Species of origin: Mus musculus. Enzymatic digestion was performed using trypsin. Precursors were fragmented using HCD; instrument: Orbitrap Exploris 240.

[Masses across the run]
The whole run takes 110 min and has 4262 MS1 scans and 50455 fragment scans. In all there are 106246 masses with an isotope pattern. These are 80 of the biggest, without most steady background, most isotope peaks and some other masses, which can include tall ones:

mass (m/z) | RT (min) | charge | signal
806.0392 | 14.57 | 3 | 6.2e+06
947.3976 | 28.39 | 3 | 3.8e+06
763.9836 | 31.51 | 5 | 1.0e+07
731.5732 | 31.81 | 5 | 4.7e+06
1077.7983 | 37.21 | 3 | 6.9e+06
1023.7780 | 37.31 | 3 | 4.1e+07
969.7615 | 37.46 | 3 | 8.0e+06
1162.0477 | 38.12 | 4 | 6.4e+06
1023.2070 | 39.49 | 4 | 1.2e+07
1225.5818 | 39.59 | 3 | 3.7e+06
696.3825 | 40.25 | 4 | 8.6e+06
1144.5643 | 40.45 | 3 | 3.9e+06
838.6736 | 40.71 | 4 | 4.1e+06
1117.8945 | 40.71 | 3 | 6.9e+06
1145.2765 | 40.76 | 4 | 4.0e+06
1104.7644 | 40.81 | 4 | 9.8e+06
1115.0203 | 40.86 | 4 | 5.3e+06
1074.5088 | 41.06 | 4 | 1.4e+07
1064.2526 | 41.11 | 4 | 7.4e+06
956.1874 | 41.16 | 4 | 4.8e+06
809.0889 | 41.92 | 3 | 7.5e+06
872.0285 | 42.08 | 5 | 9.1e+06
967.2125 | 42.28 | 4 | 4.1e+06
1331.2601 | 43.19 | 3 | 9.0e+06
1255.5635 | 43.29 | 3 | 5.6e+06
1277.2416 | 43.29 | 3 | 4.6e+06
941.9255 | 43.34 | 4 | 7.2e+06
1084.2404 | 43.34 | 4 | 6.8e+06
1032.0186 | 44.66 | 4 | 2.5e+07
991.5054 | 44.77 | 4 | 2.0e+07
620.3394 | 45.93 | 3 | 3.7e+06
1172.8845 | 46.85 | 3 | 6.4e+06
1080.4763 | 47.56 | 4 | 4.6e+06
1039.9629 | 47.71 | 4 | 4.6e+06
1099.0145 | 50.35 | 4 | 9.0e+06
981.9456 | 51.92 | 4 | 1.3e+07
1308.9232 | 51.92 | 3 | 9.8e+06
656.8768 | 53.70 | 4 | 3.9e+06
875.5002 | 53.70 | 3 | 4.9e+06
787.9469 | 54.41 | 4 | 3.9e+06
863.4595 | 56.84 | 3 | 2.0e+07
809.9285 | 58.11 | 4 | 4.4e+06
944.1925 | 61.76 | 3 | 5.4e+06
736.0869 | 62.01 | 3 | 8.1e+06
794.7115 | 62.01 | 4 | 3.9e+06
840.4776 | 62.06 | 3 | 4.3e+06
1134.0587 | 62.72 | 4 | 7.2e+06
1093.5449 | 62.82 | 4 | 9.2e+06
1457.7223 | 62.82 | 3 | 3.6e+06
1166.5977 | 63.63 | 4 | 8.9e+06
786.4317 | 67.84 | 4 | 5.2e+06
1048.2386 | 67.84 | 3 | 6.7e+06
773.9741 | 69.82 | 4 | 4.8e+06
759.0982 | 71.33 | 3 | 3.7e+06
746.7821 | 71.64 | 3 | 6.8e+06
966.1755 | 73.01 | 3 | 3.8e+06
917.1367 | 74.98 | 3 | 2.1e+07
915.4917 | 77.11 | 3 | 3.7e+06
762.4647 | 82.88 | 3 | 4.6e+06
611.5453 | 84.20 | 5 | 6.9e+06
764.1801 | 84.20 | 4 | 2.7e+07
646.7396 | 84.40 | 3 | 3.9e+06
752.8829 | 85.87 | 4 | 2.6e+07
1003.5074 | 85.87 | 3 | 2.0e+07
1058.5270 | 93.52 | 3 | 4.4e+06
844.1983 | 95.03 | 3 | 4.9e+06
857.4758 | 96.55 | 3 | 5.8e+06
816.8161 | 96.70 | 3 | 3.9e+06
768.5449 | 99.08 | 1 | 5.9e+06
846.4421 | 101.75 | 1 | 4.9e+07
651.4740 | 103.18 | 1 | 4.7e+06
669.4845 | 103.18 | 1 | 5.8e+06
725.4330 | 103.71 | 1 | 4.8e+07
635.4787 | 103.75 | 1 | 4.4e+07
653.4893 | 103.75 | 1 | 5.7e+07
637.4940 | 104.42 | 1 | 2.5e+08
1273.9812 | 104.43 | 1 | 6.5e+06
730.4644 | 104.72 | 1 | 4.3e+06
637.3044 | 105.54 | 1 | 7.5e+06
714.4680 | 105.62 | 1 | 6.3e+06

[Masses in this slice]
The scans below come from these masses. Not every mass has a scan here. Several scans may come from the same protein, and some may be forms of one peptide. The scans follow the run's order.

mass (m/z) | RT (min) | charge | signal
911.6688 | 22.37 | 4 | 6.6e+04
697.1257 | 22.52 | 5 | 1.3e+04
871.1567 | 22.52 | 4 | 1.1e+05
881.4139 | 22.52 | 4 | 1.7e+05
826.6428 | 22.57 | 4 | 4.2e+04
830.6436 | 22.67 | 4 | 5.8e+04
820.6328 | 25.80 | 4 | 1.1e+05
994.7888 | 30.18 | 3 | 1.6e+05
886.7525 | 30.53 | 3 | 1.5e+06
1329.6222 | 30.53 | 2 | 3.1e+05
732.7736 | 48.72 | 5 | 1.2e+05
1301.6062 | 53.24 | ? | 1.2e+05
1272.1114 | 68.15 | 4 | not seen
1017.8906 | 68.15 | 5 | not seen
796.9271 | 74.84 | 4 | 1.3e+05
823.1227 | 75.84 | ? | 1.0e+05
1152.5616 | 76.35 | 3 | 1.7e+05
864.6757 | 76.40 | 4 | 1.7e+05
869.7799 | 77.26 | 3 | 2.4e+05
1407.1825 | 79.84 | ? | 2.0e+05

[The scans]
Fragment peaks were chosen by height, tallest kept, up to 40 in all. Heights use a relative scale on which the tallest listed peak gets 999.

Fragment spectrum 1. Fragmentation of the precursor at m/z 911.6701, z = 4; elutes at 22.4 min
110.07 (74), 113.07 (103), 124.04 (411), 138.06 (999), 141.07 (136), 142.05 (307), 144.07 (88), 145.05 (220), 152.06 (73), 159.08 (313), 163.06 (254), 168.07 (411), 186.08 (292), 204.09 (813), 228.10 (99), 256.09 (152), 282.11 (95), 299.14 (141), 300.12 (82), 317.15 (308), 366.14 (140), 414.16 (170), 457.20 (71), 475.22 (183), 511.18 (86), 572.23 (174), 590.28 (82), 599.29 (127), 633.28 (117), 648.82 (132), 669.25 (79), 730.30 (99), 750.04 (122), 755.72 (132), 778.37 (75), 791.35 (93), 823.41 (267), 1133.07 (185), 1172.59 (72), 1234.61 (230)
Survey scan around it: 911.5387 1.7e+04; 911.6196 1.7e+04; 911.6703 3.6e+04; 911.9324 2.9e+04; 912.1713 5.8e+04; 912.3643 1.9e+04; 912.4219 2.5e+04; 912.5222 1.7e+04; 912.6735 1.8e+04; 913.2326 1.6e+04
Annotated peaks: none made
Proposed peptide: unidentified

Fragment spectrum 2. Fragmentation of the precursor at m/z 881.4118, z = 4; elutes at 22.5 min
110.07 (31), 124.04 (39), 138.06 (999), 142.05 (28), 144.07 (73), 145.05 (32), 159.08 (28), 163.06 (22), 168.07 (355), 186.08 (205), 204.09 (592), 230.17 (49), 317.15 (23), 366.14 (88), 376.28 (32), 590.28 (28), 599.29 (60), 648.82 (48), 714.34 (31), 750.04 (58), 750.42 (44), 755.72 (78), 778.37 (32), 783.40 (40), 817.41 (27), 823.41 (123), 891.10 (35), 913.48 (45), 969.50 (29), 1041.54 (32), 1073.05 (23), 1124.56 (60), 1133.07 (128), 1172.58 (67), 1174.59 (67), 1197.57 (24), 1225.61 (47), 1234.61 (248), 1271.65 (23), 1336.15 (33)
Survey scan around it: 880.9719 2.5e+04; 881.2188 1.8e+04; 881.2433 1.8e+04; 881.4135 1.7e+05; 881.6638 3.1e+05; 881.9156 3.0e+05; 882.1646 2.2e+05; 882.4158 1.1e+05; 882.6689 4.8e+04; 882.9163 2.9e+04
Annotated peaks: none made
Proposed peptide: no peptide assigned

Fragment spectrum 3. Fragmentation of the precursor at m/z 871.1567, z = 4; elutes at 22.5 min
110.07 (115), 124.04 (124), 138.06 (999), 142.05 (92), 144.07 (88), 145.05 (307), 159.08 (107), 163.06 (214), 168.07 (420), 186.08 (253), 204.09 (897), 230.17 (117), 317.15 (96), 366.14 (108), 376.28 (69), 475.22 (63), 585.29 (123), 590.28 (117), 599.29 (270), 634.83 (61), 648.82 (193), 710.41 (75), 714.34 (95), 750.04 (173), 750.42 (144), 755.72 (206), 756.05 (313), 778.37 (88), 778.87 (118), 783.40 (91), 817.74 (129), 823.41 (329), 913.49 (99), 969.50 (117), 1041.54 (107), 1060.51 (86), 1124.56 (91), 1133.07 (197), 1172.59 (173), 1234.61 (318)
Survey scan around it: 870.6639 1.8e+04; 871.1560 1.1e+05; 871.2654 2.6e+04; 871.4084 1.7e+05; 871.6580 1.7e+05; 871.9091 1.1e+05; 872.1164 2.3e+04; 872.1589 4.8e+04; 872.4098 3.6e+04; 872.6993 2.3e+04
Annotated peaks:
immonium H	110.07
ox HexNAc fragment	138.06
ox HexNAc fragment	144.07
ox HexNAc-2H2O	168.07
ox HexNAc-H2O	186.08
ox HexNAc	204.09
whole tag	230.17
int(TNT)	317.15
ox HexHexNAc	366.14
y1	376.28
y4	710.41
Y1+++	755.72
Y1+++ isotope	756.05
b12-NH3++	778.37
b12-NH3++ isotope	778.87
Y2+++	823.41
y6	969.50
Y1++	1133.07
Y2++	1234.61
Proposed peptide: (+229.16)-SHTNTSHVMQYGNK(+229.16) plus an N-glycan near 1420 Da; its composition is open
Estimated confidence: 0.90
From: Legumain (Lgmn, O89017)

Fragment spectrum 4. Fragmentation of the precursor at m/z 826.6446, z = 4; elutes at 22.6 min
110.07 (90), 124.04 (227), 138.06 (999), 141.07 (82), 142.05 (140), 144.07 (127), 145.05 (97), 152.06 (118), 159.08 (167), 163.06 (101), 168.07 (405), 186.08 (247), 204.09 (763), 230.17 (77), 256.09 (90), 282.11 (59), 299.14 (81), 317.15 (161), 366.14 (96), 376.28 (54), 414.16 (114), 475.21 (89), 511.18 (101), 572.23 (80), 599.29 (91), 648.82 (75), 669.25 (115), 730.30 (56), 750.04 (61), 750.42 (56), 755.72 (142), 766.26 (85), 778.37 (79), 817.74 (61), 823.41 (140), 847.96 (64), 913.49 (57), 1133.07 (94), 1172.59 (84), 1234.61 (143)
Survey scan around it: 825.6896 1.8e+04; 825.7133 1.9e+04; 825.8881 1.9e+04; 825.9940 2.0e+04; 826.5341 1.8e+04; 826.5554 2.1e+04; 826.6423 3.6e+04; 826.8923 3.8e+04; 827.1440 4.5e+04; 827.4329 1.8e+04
Annotated peaks: none made
Proposed peptide: no reliable match

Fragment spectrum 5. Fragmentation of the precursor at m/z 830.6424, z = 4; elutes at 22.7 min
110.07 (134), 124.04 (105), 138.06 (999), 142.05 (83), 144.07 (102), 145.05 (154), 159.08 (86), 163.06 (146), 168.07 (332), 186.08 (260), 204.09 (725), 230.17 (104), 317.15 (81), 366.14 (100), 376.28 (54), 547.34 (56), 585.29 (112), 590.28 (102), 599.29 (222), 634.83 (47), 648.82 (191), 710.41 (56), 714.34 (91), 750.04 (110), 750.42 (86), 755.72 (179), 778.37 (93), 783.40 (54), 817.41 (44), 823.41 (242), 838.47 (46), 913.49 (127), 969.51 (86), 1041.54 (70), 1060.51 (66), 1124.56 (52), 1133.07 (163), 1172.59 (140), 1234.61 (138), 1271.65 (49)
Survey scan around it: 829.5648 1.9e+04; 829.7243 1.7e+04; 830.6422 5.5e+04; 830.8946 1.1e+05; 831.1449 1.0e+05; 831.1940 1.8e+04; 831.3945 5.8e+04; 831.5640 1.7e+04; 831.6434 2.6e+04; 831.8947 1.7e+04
Annotated peaks:
immonium H	110.07
ox HexNAc fragment	138.06
ox HexNAc fragment	144.07
ox HexNAc-2H2O	168.07
ox HexNAc-H2O	186.08
ox HexNAc	204.09
whole tag	230.17
int(TNT)	317.15
ox HexHexNAc	366.14
y1	376.28
y3	547.34
y4	710.41
Y1+++	755.72
Y2+++	823.41
y5	838.47
y6	969.51
Y1++	1133.07
Y2++	1234.61
Proposed peptide: (+229.16)-SHTNTSHVMQYGNK(+229.16) carrying about 1257 Da of N-glycan of unsettled composition
Estimated confidence: 0.90
From: Legumain (Lgmn, O89017)

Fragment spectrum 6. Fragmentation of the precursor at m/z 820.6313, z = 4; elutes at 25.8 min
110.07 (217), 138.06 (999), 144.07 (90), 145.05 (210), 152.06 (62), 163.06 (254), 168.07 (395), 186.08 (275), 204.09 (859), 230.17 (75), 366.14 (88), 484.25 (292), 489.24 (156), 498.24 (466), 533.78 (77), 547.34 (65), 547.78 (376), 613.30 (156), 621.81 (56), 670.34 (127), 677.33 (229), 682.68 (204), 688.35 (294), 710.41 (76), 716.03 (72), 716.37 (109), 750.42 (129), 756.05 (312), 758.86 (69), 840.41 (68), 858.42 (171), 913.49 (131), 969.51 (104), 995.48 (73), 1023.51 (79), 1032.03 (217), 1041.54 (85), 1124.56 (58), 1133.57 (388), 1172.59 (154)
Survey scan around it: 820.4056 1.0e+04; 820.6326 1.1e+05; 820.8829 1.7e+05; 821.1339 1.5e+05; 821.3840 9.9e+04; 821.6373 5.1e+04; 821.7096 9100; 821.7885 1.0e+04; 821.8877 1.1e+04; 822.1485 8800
Annotated peaks: none made
Proposed peptide: unassigned

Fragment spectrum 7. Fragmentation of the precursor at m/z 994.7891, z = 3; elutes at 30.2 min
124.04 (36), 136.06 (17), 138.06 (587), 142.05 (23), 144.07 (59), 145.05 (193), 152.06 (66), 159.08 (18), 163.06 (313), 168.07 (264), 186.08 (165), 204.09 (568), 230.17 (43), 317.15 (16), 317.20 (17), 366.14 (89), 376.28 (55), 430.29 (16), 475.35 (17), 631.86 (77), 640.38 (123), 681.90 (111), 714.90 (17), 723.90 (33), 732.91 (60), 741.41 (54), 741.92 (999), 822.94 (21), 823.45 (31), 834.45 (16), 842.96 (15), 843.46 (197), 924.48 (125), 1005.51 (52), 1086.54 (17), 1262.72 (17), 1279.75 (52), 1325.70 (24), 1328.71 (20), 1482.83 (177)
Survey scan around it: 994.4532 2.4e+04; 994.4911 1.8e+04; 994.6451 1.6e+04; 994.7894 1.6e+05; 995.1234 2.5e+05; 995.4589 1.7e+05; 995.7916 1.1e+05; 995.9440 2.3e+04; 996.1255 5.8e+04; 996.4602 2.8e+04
Annotated peaks:
ox HexNAc fragment	138.06
ox HexNAc fragment	144.07
ox HexNAc-2H2O	168.07
ox HexNAc-H2O	186.08
ox HexNAc	204.09
whole tag	230.17
b1	317.20
ox HexHexNAc	366.14
y1	376.28
b2	430.29
y2	475.35
Y0++	640.38
Y1++	741.92
Y2++	843.46
Y3++	924.48
Y4++	1005.51
Y5++	1086.54
Y0	1279.75
Y1	1482.83
Proposed peptide: (+229.16)-SLNC(+57.02)TVK(+229.16) carrying about 1703 Da of N-glycan of unsettled composition
Estimated confidence: 0.90
From: UDP-glucuronosyltransferase 1A9 (Ugt1a9, Q62452)

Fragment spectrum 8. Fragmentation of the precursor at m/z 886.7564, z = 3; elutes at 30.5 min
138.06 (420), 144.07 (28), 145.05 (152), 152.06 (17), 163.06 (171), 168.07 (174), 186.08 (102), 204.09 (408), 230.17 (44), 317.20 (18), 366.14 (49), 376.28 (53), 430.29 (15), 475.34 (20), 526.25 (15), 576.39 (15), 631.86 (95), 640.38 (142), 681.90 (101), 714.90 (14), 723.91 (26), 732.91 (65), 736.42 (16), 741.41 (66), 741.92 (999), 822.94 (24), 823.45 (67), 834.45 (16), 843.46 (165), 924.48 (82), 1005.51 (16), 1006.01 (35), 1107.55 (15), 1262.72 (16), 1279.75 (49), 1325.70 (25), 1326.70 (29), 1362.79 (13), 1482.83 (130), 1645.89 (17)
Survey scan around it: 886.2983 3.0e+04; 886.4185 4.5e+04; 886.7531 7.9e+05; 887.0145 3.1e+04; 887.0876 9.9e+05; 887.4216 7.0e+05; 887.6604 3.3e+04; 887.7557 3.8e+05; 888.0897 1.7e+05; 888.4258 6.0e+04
Annotated peaks:
ox HexNAc fragment	138.06
ox HexNAc fragment	144.07
ox HexNAc-2H2O	168.07
ox HexNAc-H2O	186.08
ox HexNAc	204.09
whole tag	230.17
b1	317.20
ox HexHexNAc	366.14
y1	376.28
b2	430.29
y2	475.34
y3	576.39
Y0++	640.38
y4	736.42
Y1++	741.92
Y2++	843.46
Y3++	924.48
Y4++	1005.51
Y4++ isotope	1006.01
Y0	1279.75
Y1	1482.83
Proposed peptide: (+229.16)-SLNC(+57.02)TVK(+229.16) plus an N-glycan near 1379 Da; its composition is open
Estimated confidence: 0.90
From: UDP-glucuronosyltransferase 1A9 (Ugt1a9, Q62452)

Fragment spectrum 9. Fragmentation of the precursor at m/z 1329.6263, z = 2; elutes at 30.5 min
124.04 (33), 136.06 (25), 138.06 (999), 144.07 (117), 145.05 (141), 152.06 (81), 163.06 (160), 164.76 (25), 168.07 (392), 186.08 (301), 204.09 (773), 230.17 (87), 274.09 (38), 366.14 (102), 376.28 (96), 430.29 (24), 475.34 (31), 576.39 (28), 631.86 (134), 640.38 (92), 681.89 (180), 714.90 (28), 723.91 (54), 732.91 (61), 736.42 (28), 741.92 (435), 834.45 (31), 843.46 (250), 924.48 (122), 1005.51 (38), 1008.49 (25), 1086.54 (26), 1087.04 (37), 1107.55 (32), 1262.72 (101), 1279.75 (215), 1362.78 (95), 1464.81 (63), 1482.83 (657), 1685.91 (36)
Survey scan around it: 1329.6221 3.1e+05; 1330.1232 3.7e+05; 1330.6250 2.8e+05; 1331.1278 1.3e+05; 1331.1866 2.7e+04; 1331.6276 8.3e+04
Annotated peaks:
ox HexNAc fragment	138.06
ox HexNAc fragment	144.07
ox HexNAc-2H2O	168.07
ox HexNAc-H2O	186.08
ox HexNAc	204.09
whole tag	230.17
ox HexHexNAc	366.14
y1	376.28
b2	430.29
y2	475.34
y3	576.39
Y0++	640.38
y4	736.42
Y1++	741.92
Y2++	843.46
Y3++	924.48
Y4++	1005.51
Y5++	1086.54
Y5++ isotope	1087.04
Y0	1279.75
Y1	1482.83
Y2	1685.91
Proposed peptide: (+229.16)-SLNC(+57.02)TVK(+229.16) carrying about 1379 Da of N-glycan of unsettled composition
Estimated confidence: 0.90
From: UDP-glucuronosyltransferase 1A9 (Ugt1a9, Q62452)

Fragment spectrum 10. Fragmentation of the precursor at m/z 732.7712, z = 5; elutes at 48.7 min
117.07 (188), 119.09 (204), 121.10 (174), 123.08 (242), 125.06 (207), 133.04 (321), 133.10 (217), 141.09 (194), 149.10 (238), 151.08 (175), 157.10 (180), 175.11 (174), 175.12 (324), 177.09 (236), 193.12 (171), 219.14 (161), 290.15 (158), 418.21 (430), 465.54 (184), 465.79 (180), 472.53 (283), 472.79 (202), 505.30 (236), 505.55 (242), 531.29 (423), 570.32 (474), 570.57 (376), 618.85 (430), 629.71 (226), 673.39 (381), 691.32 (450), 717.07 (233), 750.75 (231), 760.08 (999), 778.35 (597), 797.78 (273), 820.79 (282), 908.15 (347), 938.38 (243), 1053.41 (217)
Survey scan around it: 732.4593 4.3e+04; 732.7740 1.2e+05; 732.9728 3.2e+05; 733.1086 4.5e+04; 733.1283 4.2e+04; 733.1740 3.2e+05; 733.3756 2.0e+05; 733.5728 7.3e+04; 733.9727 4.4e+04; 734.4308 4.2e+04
Annotated peaks:
immonium C(cam)	133.04
y1	175.12
y2	290.15
y3	418.21
y4	531.29
b6++	618.85
b10+++	629.71
b11+++	673.39
y5	691.32
b12+++	717.07
b13+++	760.08
y6	778.35
b14+++	797.78
b17+++	908.15
y7	938.38
y8	1053.41
Proposed peptide: (+229.16)-LYEK(+229.16)EDHK(+229.16)GVMMELSEDC(+57.02)SC(+57.02)IQDR
Estimated confidence: 0.99
From: Gamma-crystallin C (Crygc, Q61597)

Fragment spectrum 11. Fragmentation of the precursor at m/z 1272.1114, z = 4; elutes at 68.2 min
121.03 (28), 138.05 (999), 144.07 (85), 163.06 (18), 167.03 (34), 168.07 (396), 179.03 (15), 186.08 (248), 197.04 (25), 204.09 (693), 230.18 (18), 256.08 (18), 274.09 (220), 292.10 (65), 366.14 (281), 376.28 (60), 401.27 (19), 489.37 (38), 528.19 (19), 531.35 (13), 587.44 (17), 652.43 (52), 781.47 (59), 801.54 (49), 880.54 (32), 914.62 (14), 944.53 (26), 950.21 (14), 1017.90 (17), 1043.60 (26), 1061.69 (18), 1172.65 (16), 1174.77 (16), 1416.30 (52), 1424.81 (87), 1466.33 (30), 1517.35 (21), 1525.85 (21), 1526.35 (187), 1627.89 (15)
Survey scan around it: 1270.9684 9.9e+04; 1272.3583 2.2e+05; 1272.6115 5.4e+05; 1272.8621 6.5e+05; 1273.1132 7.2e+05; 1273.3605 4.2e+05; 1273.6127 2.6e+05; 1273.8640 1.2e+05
Annotated peaks: none made
Proposed peptide: no confident match

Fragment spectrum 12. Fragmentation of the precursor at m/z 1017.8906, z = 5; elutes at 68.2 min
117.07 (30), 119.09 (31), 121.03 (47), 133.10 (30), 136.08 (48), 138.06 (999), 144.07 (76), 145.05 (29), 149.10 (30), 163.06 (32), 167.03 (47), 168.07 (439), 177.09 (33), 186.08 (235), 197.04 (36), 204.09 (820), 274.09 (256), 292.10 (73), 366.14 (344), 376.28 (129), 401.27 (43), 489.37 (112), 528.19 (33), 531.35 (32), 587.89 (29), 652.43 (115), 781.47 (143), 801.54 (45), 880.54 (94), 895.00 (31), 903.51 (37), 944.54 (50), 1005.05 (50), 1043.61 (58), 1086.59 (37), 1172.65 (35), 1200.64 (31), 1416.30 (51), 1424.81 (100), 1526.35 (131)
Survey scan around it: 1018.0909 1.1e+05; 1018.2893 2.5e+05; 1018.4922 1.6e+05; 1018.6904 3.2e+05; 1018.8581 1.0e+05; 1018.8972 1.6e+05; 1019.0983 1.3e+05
Annotated peaks: none made
Proposed peptide: no reliable match

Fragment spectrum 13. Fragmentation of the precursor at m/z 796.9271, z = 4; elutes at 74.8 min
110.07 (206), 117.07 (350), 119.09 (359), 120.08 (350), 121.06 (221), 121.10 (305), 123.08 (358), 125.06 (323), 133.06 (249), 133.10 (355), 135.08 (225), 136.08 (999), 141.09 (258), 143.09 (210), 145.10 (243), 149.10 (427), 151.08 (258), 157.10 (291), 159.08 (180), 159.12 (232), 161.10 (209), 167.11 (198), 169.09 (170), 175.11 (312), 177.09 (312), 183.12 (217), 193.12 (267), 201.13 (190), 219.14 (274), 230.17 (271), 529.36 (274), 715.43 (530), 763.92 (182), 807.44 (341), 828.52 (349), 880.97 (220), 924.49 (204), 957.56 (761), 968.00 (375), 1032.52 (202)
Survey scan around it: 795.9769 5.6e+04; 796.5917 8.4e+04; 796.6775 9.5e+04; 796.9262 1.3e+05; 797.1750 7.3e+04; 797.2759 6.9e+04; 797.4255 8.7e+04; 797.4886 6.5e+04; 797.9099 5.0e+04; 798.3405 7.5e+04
Annotated peaks:
immonium H	110.07
immonium F	120.08
immonium Y	136.08
whole tag	230.17
b3	529.36
b4	715.43
y11++	763.92
y12++	807.44
b5	828.52
y13++	880.97
y14++	924.49
b6	957.56
y15++	968.00
y16++	1032.52
Proposed peptide: (+229.16)-IVSWLEYESSFSGEEMQK(+229.16)VHALR isolated at M+1
Estimated confidence: 0.90
From: Peptidyl-prolyl cis-trans isomerase FKBP4 (Fkbp4, P30416)

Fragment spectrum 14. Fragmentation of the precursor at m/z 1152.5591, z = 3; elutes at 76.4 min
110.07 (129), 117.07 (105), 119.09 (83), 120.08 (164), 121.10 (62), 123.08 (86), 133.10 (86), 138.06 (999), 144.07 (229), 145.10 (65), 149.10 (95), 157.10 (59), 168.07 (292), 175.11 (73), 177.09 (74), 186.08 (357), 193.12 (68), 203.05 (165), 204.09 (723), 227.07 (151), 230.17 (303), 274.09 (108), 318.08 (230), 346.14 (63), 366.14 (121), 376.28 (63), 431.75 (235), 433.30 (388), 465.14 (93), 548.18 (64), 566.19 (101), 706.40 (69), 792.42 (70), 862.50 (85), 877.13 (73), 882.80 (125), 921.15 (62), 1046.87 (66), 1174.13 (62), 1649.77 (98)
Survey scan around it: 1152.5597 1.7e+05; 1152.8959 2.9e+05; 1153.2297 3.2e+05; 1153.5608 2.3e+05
Annotated peaks:
immonium F	120.08
b1	203.05
whole tag	230.17
b2	318.08
y1	376.28
y6++	431.75
y2	433.30
b3	465.14
b4-H2O	548.18
b4	566.19
y5	706.40
y12++	792.42
y6	862.50
y23+++	1046.87
Proposed peptide: (+42.01)-C(+57.02)DFTEDQTAEFK(+229.16)EAFQLFDRTGDGK(+229.16)
Estimated confidence: 0.90
From: Myosin light polypeptide 6 (Myl6, Q60605)

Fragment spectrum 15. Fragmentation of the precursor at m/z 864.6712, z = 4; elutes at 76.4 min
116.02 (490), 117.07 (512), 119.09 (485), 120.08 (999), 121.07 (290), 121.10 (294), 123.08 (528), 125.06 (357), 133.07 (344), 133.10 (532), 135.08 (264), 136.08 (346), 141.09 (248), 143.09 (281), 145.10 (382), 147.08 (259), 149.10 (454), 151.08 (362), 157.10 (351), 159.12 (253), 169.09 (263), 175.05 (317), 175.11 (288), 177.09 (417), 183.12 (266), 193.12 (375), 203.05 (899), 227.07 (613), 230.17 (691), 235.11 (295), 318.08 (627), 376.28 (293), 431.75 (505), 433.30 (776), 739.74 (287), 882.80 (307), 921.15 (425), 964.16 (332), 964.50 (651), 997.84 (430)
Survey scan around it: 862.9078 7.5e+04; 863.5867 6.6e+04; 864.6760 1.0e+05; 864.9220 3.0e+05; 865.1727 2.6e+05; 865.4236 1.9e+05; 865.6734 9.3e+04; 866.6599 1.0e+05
Same neutral mass as scan 14, at another charge and at about the same time. Recurring here: scan 14's b1, b2, y1, y2 and y6++.
Annotated peaks:
immonium F	120.08
a1	175.05
b1	203.05
whole tag	230.17
b2	318.08
y1	376.28
y6++	431.75
y2	433.30
y15+++	739.74
y19+++	882.80
y20+++	921.15
y21+++	964.16
y21+++ isotope	964.50
y22+++	997.84
Proposed peptide: (+42.01)-C(+57.02)DFTEDQTAEFK(+229.16)EAFQLFDRTGDGK(+229.16)
Estimated confidence: 0.90
From: Myosin light polypeptide 6 (Myl6, Q60605)

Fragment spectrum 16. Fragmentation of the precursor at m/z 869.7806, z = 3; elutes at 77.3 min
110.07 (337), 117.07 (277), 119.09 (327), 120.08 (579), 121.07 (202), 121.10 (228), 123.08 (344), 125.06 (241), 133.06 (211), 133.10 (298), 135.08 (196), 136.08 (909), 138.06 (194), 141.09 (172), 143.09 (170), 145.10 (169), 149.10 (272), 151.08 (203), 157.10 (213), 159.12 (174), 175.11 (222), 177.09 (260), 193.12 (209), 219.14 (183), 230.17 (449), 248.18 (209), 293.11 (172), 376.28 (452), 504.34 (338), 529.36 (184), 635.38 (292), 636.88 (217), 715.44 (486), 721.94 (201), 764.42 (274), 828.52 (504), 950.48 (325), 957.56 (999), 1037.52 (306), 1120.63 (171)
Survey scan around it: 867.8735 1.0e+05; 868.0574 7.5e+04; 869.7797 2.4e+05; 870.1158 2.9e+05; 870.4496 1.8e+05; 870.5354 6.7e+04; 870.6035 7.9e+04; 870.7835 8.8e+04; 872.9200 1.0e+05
Annotated peaks:
immonium F	120.08
immonium Y	136.08
whole tag	230.17
int(EY)	293.11
y1	376.28
y2	504.34
b3	529.36
y3	635.38
b4	715.44
y4	764.42
b5	828.52
y6	950.48
b6	957.56
y7	1037.52
b7	1120.63
Proposed peptide: (+229.16)-IVSWLEYESSFSGEEMQK(+229.16)
Estimated confidence: 0.99
From: Peptidyl-prolyl cis-trans isomerase FKBP4 (Fkbp4, P30416)

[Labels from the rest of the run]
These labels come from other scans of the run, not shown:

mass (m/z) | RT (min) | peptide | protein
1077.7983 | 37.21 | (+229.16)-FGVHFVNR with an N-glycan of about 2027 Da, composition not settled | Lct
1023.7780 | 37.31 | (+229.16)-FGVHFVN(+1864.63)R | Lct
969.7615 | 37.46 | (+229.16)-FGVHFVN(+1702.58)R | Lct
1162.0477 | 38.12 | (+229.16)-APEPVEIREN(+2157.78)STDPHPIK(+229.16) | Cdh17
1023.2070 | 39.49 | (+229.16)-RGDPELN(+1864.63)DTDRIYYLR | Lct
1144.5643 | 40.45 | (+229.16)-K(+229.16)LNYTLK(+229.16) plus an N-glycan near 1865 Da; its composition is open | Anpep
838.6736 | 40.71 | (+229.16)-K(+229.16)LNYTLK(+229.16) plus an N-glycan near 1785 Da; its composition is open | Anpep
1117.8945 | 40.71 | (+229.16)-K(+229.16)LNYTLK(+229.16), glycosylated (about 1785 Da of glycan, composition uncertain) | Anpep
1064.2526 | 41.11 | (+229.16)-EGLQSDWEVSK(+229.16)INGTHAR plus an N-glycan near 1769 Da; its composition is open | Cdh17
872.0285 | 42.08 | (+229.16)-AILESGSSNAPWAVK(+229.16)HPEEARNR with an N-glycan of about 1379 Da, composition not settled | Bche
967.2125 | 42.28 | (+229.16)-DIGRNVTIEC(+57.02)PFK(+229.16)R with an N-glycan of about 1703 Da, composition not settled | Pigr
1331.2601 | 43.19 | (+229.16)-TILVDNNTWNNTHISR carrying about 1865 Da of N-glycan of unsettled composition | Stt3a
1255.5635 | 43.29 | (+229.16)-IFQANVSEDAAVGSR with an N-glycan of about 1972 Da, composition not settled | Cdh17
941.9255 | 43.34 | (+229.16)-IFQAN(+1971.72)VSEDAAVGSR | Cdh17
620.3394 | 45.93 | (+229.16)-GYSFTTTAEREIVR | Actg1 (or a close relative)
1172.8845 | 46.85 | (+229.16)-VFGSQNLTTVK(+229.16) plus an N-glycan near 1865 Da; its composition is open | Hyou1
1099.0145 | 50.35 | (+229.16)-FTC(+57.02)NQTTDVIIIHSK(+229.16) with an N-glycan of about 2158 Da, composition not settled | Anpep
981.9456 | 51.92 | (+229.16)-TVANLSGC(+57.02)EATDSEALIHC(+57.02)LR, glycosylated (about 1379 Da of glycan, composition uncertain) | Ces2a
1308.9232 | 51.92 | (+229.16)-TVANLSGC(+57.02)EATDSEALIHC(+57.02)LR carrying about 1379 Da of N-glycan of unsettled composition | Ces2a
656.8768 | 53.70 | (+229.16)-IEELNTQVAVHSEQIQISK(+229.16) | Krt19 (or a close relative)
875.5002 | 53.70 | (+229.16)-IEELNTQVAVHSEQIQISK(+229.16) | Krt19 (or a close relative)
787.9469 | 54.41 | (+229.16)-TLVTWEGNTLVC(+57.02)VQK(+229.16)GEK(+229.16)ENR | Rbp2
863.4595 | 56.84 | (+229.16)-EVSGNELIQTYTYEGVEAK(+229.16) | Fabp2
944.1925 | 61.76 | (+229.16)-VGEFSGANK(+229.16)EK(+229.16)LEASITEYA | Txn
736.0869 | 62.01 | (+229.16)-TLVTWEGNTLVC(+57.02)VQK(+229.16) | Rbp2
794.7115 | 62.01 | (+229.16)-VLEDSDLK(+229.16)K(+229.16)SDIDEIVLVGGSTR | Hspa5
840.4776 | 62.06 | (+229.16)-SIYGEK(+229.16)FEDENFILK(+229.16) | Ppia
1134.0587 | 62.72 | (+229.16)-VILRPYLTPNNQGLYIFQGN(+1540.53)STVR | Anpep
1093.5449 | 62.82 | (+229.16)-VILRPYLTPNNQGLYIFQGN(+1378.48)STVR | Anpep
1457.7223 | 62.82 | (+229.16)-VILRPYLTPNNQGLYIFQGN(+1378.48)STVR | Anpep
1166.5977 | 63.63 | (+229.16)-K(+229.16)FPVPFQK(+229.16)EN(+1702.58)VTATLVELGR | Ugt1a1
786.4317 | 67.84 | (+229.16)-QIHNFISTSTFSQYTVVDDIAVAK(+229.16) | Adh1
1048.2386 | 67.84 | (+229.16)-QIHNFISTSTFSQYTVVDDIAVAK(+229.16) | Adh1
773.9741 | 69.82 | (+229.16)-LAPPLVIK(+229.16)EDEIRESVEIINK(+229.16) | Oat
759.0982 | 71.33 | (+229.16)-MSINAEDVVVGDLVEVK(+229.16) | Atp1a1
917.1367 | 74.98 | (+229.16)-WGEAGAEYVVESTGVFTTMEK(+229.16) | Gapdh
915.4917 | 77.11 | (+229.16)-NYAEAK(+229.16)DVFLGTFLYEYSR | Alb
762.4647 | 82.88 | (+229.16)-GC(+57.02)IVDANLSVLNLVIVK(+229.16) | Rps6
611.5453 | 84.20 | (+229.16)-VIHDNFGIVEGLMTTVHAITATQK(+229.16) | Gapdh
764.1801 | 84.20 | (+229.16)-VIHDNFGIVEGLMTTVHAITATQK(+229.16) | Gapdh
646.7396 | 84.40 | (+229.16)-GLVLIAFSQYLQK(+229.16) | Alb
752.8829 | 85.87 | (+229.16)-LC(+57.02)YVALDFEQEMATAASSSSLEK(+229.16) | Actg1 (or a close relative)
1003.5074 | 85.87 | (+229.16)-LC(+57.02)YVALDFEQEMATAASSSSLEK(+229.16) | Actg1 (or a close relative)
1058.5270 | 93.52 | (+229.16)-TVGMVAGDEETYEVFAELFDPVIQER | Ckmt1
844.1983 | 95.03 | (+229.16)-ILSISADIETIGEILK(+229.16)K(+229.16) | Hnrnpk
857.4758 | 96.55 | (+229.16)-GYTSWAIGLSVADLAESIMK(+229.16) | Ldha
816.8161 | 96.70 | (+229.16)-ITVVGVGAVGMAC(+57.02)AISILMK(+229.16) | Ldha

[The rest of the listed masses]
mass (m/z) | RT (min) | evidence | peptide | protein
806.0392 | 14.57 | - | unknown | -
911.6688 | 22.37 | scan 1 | unknown | -
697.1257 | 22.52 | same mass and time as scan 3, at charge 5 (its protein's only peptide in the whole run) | (+229.16)-SHTNTSHVMQYGNK(+229.16) with an N-glycan of about 1420 Da, composition not settled | Lgmn (rests on one peptide)
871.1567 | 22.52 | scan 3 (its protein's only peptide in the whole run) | (+229.16)-SHTNTSHVMQYGNK(+229.16), glycosylated (about 1420 Da of glycan, composition uncertain) | Lgmn (rests on one peptide)
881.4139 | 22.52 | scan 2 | unknown | -
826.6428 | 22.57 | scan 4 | unknown | -
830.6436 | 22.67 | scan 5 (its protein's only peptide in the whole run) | (+229.16)-SHTNTSHVMQYGNK(+229.16), glycosylated (about 1257 Da of glycan, composition uncertain) | Lgmn (rests on one peptide)
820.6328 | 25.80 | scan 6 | unknown | -
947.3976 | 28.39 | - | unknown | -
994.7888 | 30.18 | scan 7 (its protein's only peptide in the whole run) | (+229.16)-SLNC(+57.02)TVK(+229.16), glycosylated (about 1703 Da of glycan, composition uncertain) | Ugt1a9 (rests on one peptide)
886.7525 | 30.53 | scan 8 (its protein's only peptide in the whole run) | (+229.16)-SLNC(+57.02)TVK(+229.16) with an N-glycan of about 1379 Da, composition not settled | Ugt1a9 (rests on one peptide)
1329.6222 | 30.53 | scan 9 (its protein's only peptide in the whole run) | (+229.16)-SLNC(+57.02)TVK(+229.16), glycosylated (about 1379 Da of glycan, composition uncertain) | Ugt1a9 (rests on one peptide)
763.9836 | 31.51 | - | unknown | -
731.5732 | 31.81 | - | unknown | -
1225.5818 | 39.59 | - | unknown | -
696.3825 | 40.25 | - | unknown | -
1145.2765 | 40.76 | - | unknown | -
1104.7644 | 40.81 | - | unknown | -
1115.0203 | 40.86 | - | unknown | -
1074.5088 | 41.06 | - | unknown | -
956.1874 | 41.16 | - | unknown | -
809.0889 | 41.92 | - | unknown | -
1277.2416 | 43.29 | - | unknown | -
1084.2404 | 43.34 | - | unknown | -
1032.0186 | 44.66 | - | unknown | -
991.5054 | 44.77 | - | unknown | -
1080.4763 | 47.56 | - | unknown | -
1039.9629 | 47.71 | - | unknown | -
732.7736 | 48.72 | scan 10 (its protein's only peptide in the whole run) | (+229.16)-LYEK(+229.16)EDHK(+229.16)GVMMELSEDC(+57.02)SC(+57.02)IQDR | Crygc (rests on one peptide)
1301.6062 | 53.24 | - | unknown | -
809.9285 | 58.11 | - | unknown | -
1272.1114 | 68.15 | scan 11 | unknown | -
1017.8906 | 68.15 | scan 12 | unknown | -
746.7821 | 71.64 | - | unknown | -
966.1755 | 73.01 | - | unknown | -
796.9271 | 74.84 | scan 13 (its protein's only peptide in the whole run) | (+229.16)-IVSWLEYESSFSGEEMQK(+229.16)VHALR isolated at M+1 | Fkbp4 (rests on one peptide)
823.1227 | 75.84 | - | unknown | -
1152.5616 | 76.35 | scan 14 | (+42.01)-C(+57.02)DFTEDQTAEFK(+229.16)EAFQLFDRTGDGK(+229.16) | Myl6
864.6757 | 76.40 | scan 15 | (+42.01)-C(+57.02)DFTEDQTAEFK(+229.16)EAFQLFDRTGDGK(+229.16) | Myl6
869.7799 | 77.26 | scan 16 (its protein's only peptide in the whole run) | (+229.16)-IVSWLEYESSFSGEEMQK(+229.16) | Fkbp4 (rests on one peptide)
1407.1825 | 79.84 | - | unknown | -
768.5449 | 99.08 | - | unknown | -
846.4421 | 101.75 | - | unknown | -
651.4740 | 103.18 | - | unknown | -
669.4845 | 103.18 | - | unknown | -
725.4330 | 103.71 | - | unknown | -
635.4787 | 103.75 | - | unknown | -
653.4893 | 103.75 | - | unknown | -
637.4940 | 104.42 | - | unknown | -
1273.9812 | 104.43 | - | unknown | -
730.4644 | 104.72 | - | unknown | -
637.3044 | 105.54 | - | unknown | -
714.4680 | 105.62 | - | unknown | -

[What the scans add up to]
- Scans 13 and 16: 2 peptides of Peptidyl-prolyl cis-trans isomerase FKBP4 (Fkbp4, P30416). These scans cover residues 296-318 of its 458 residues.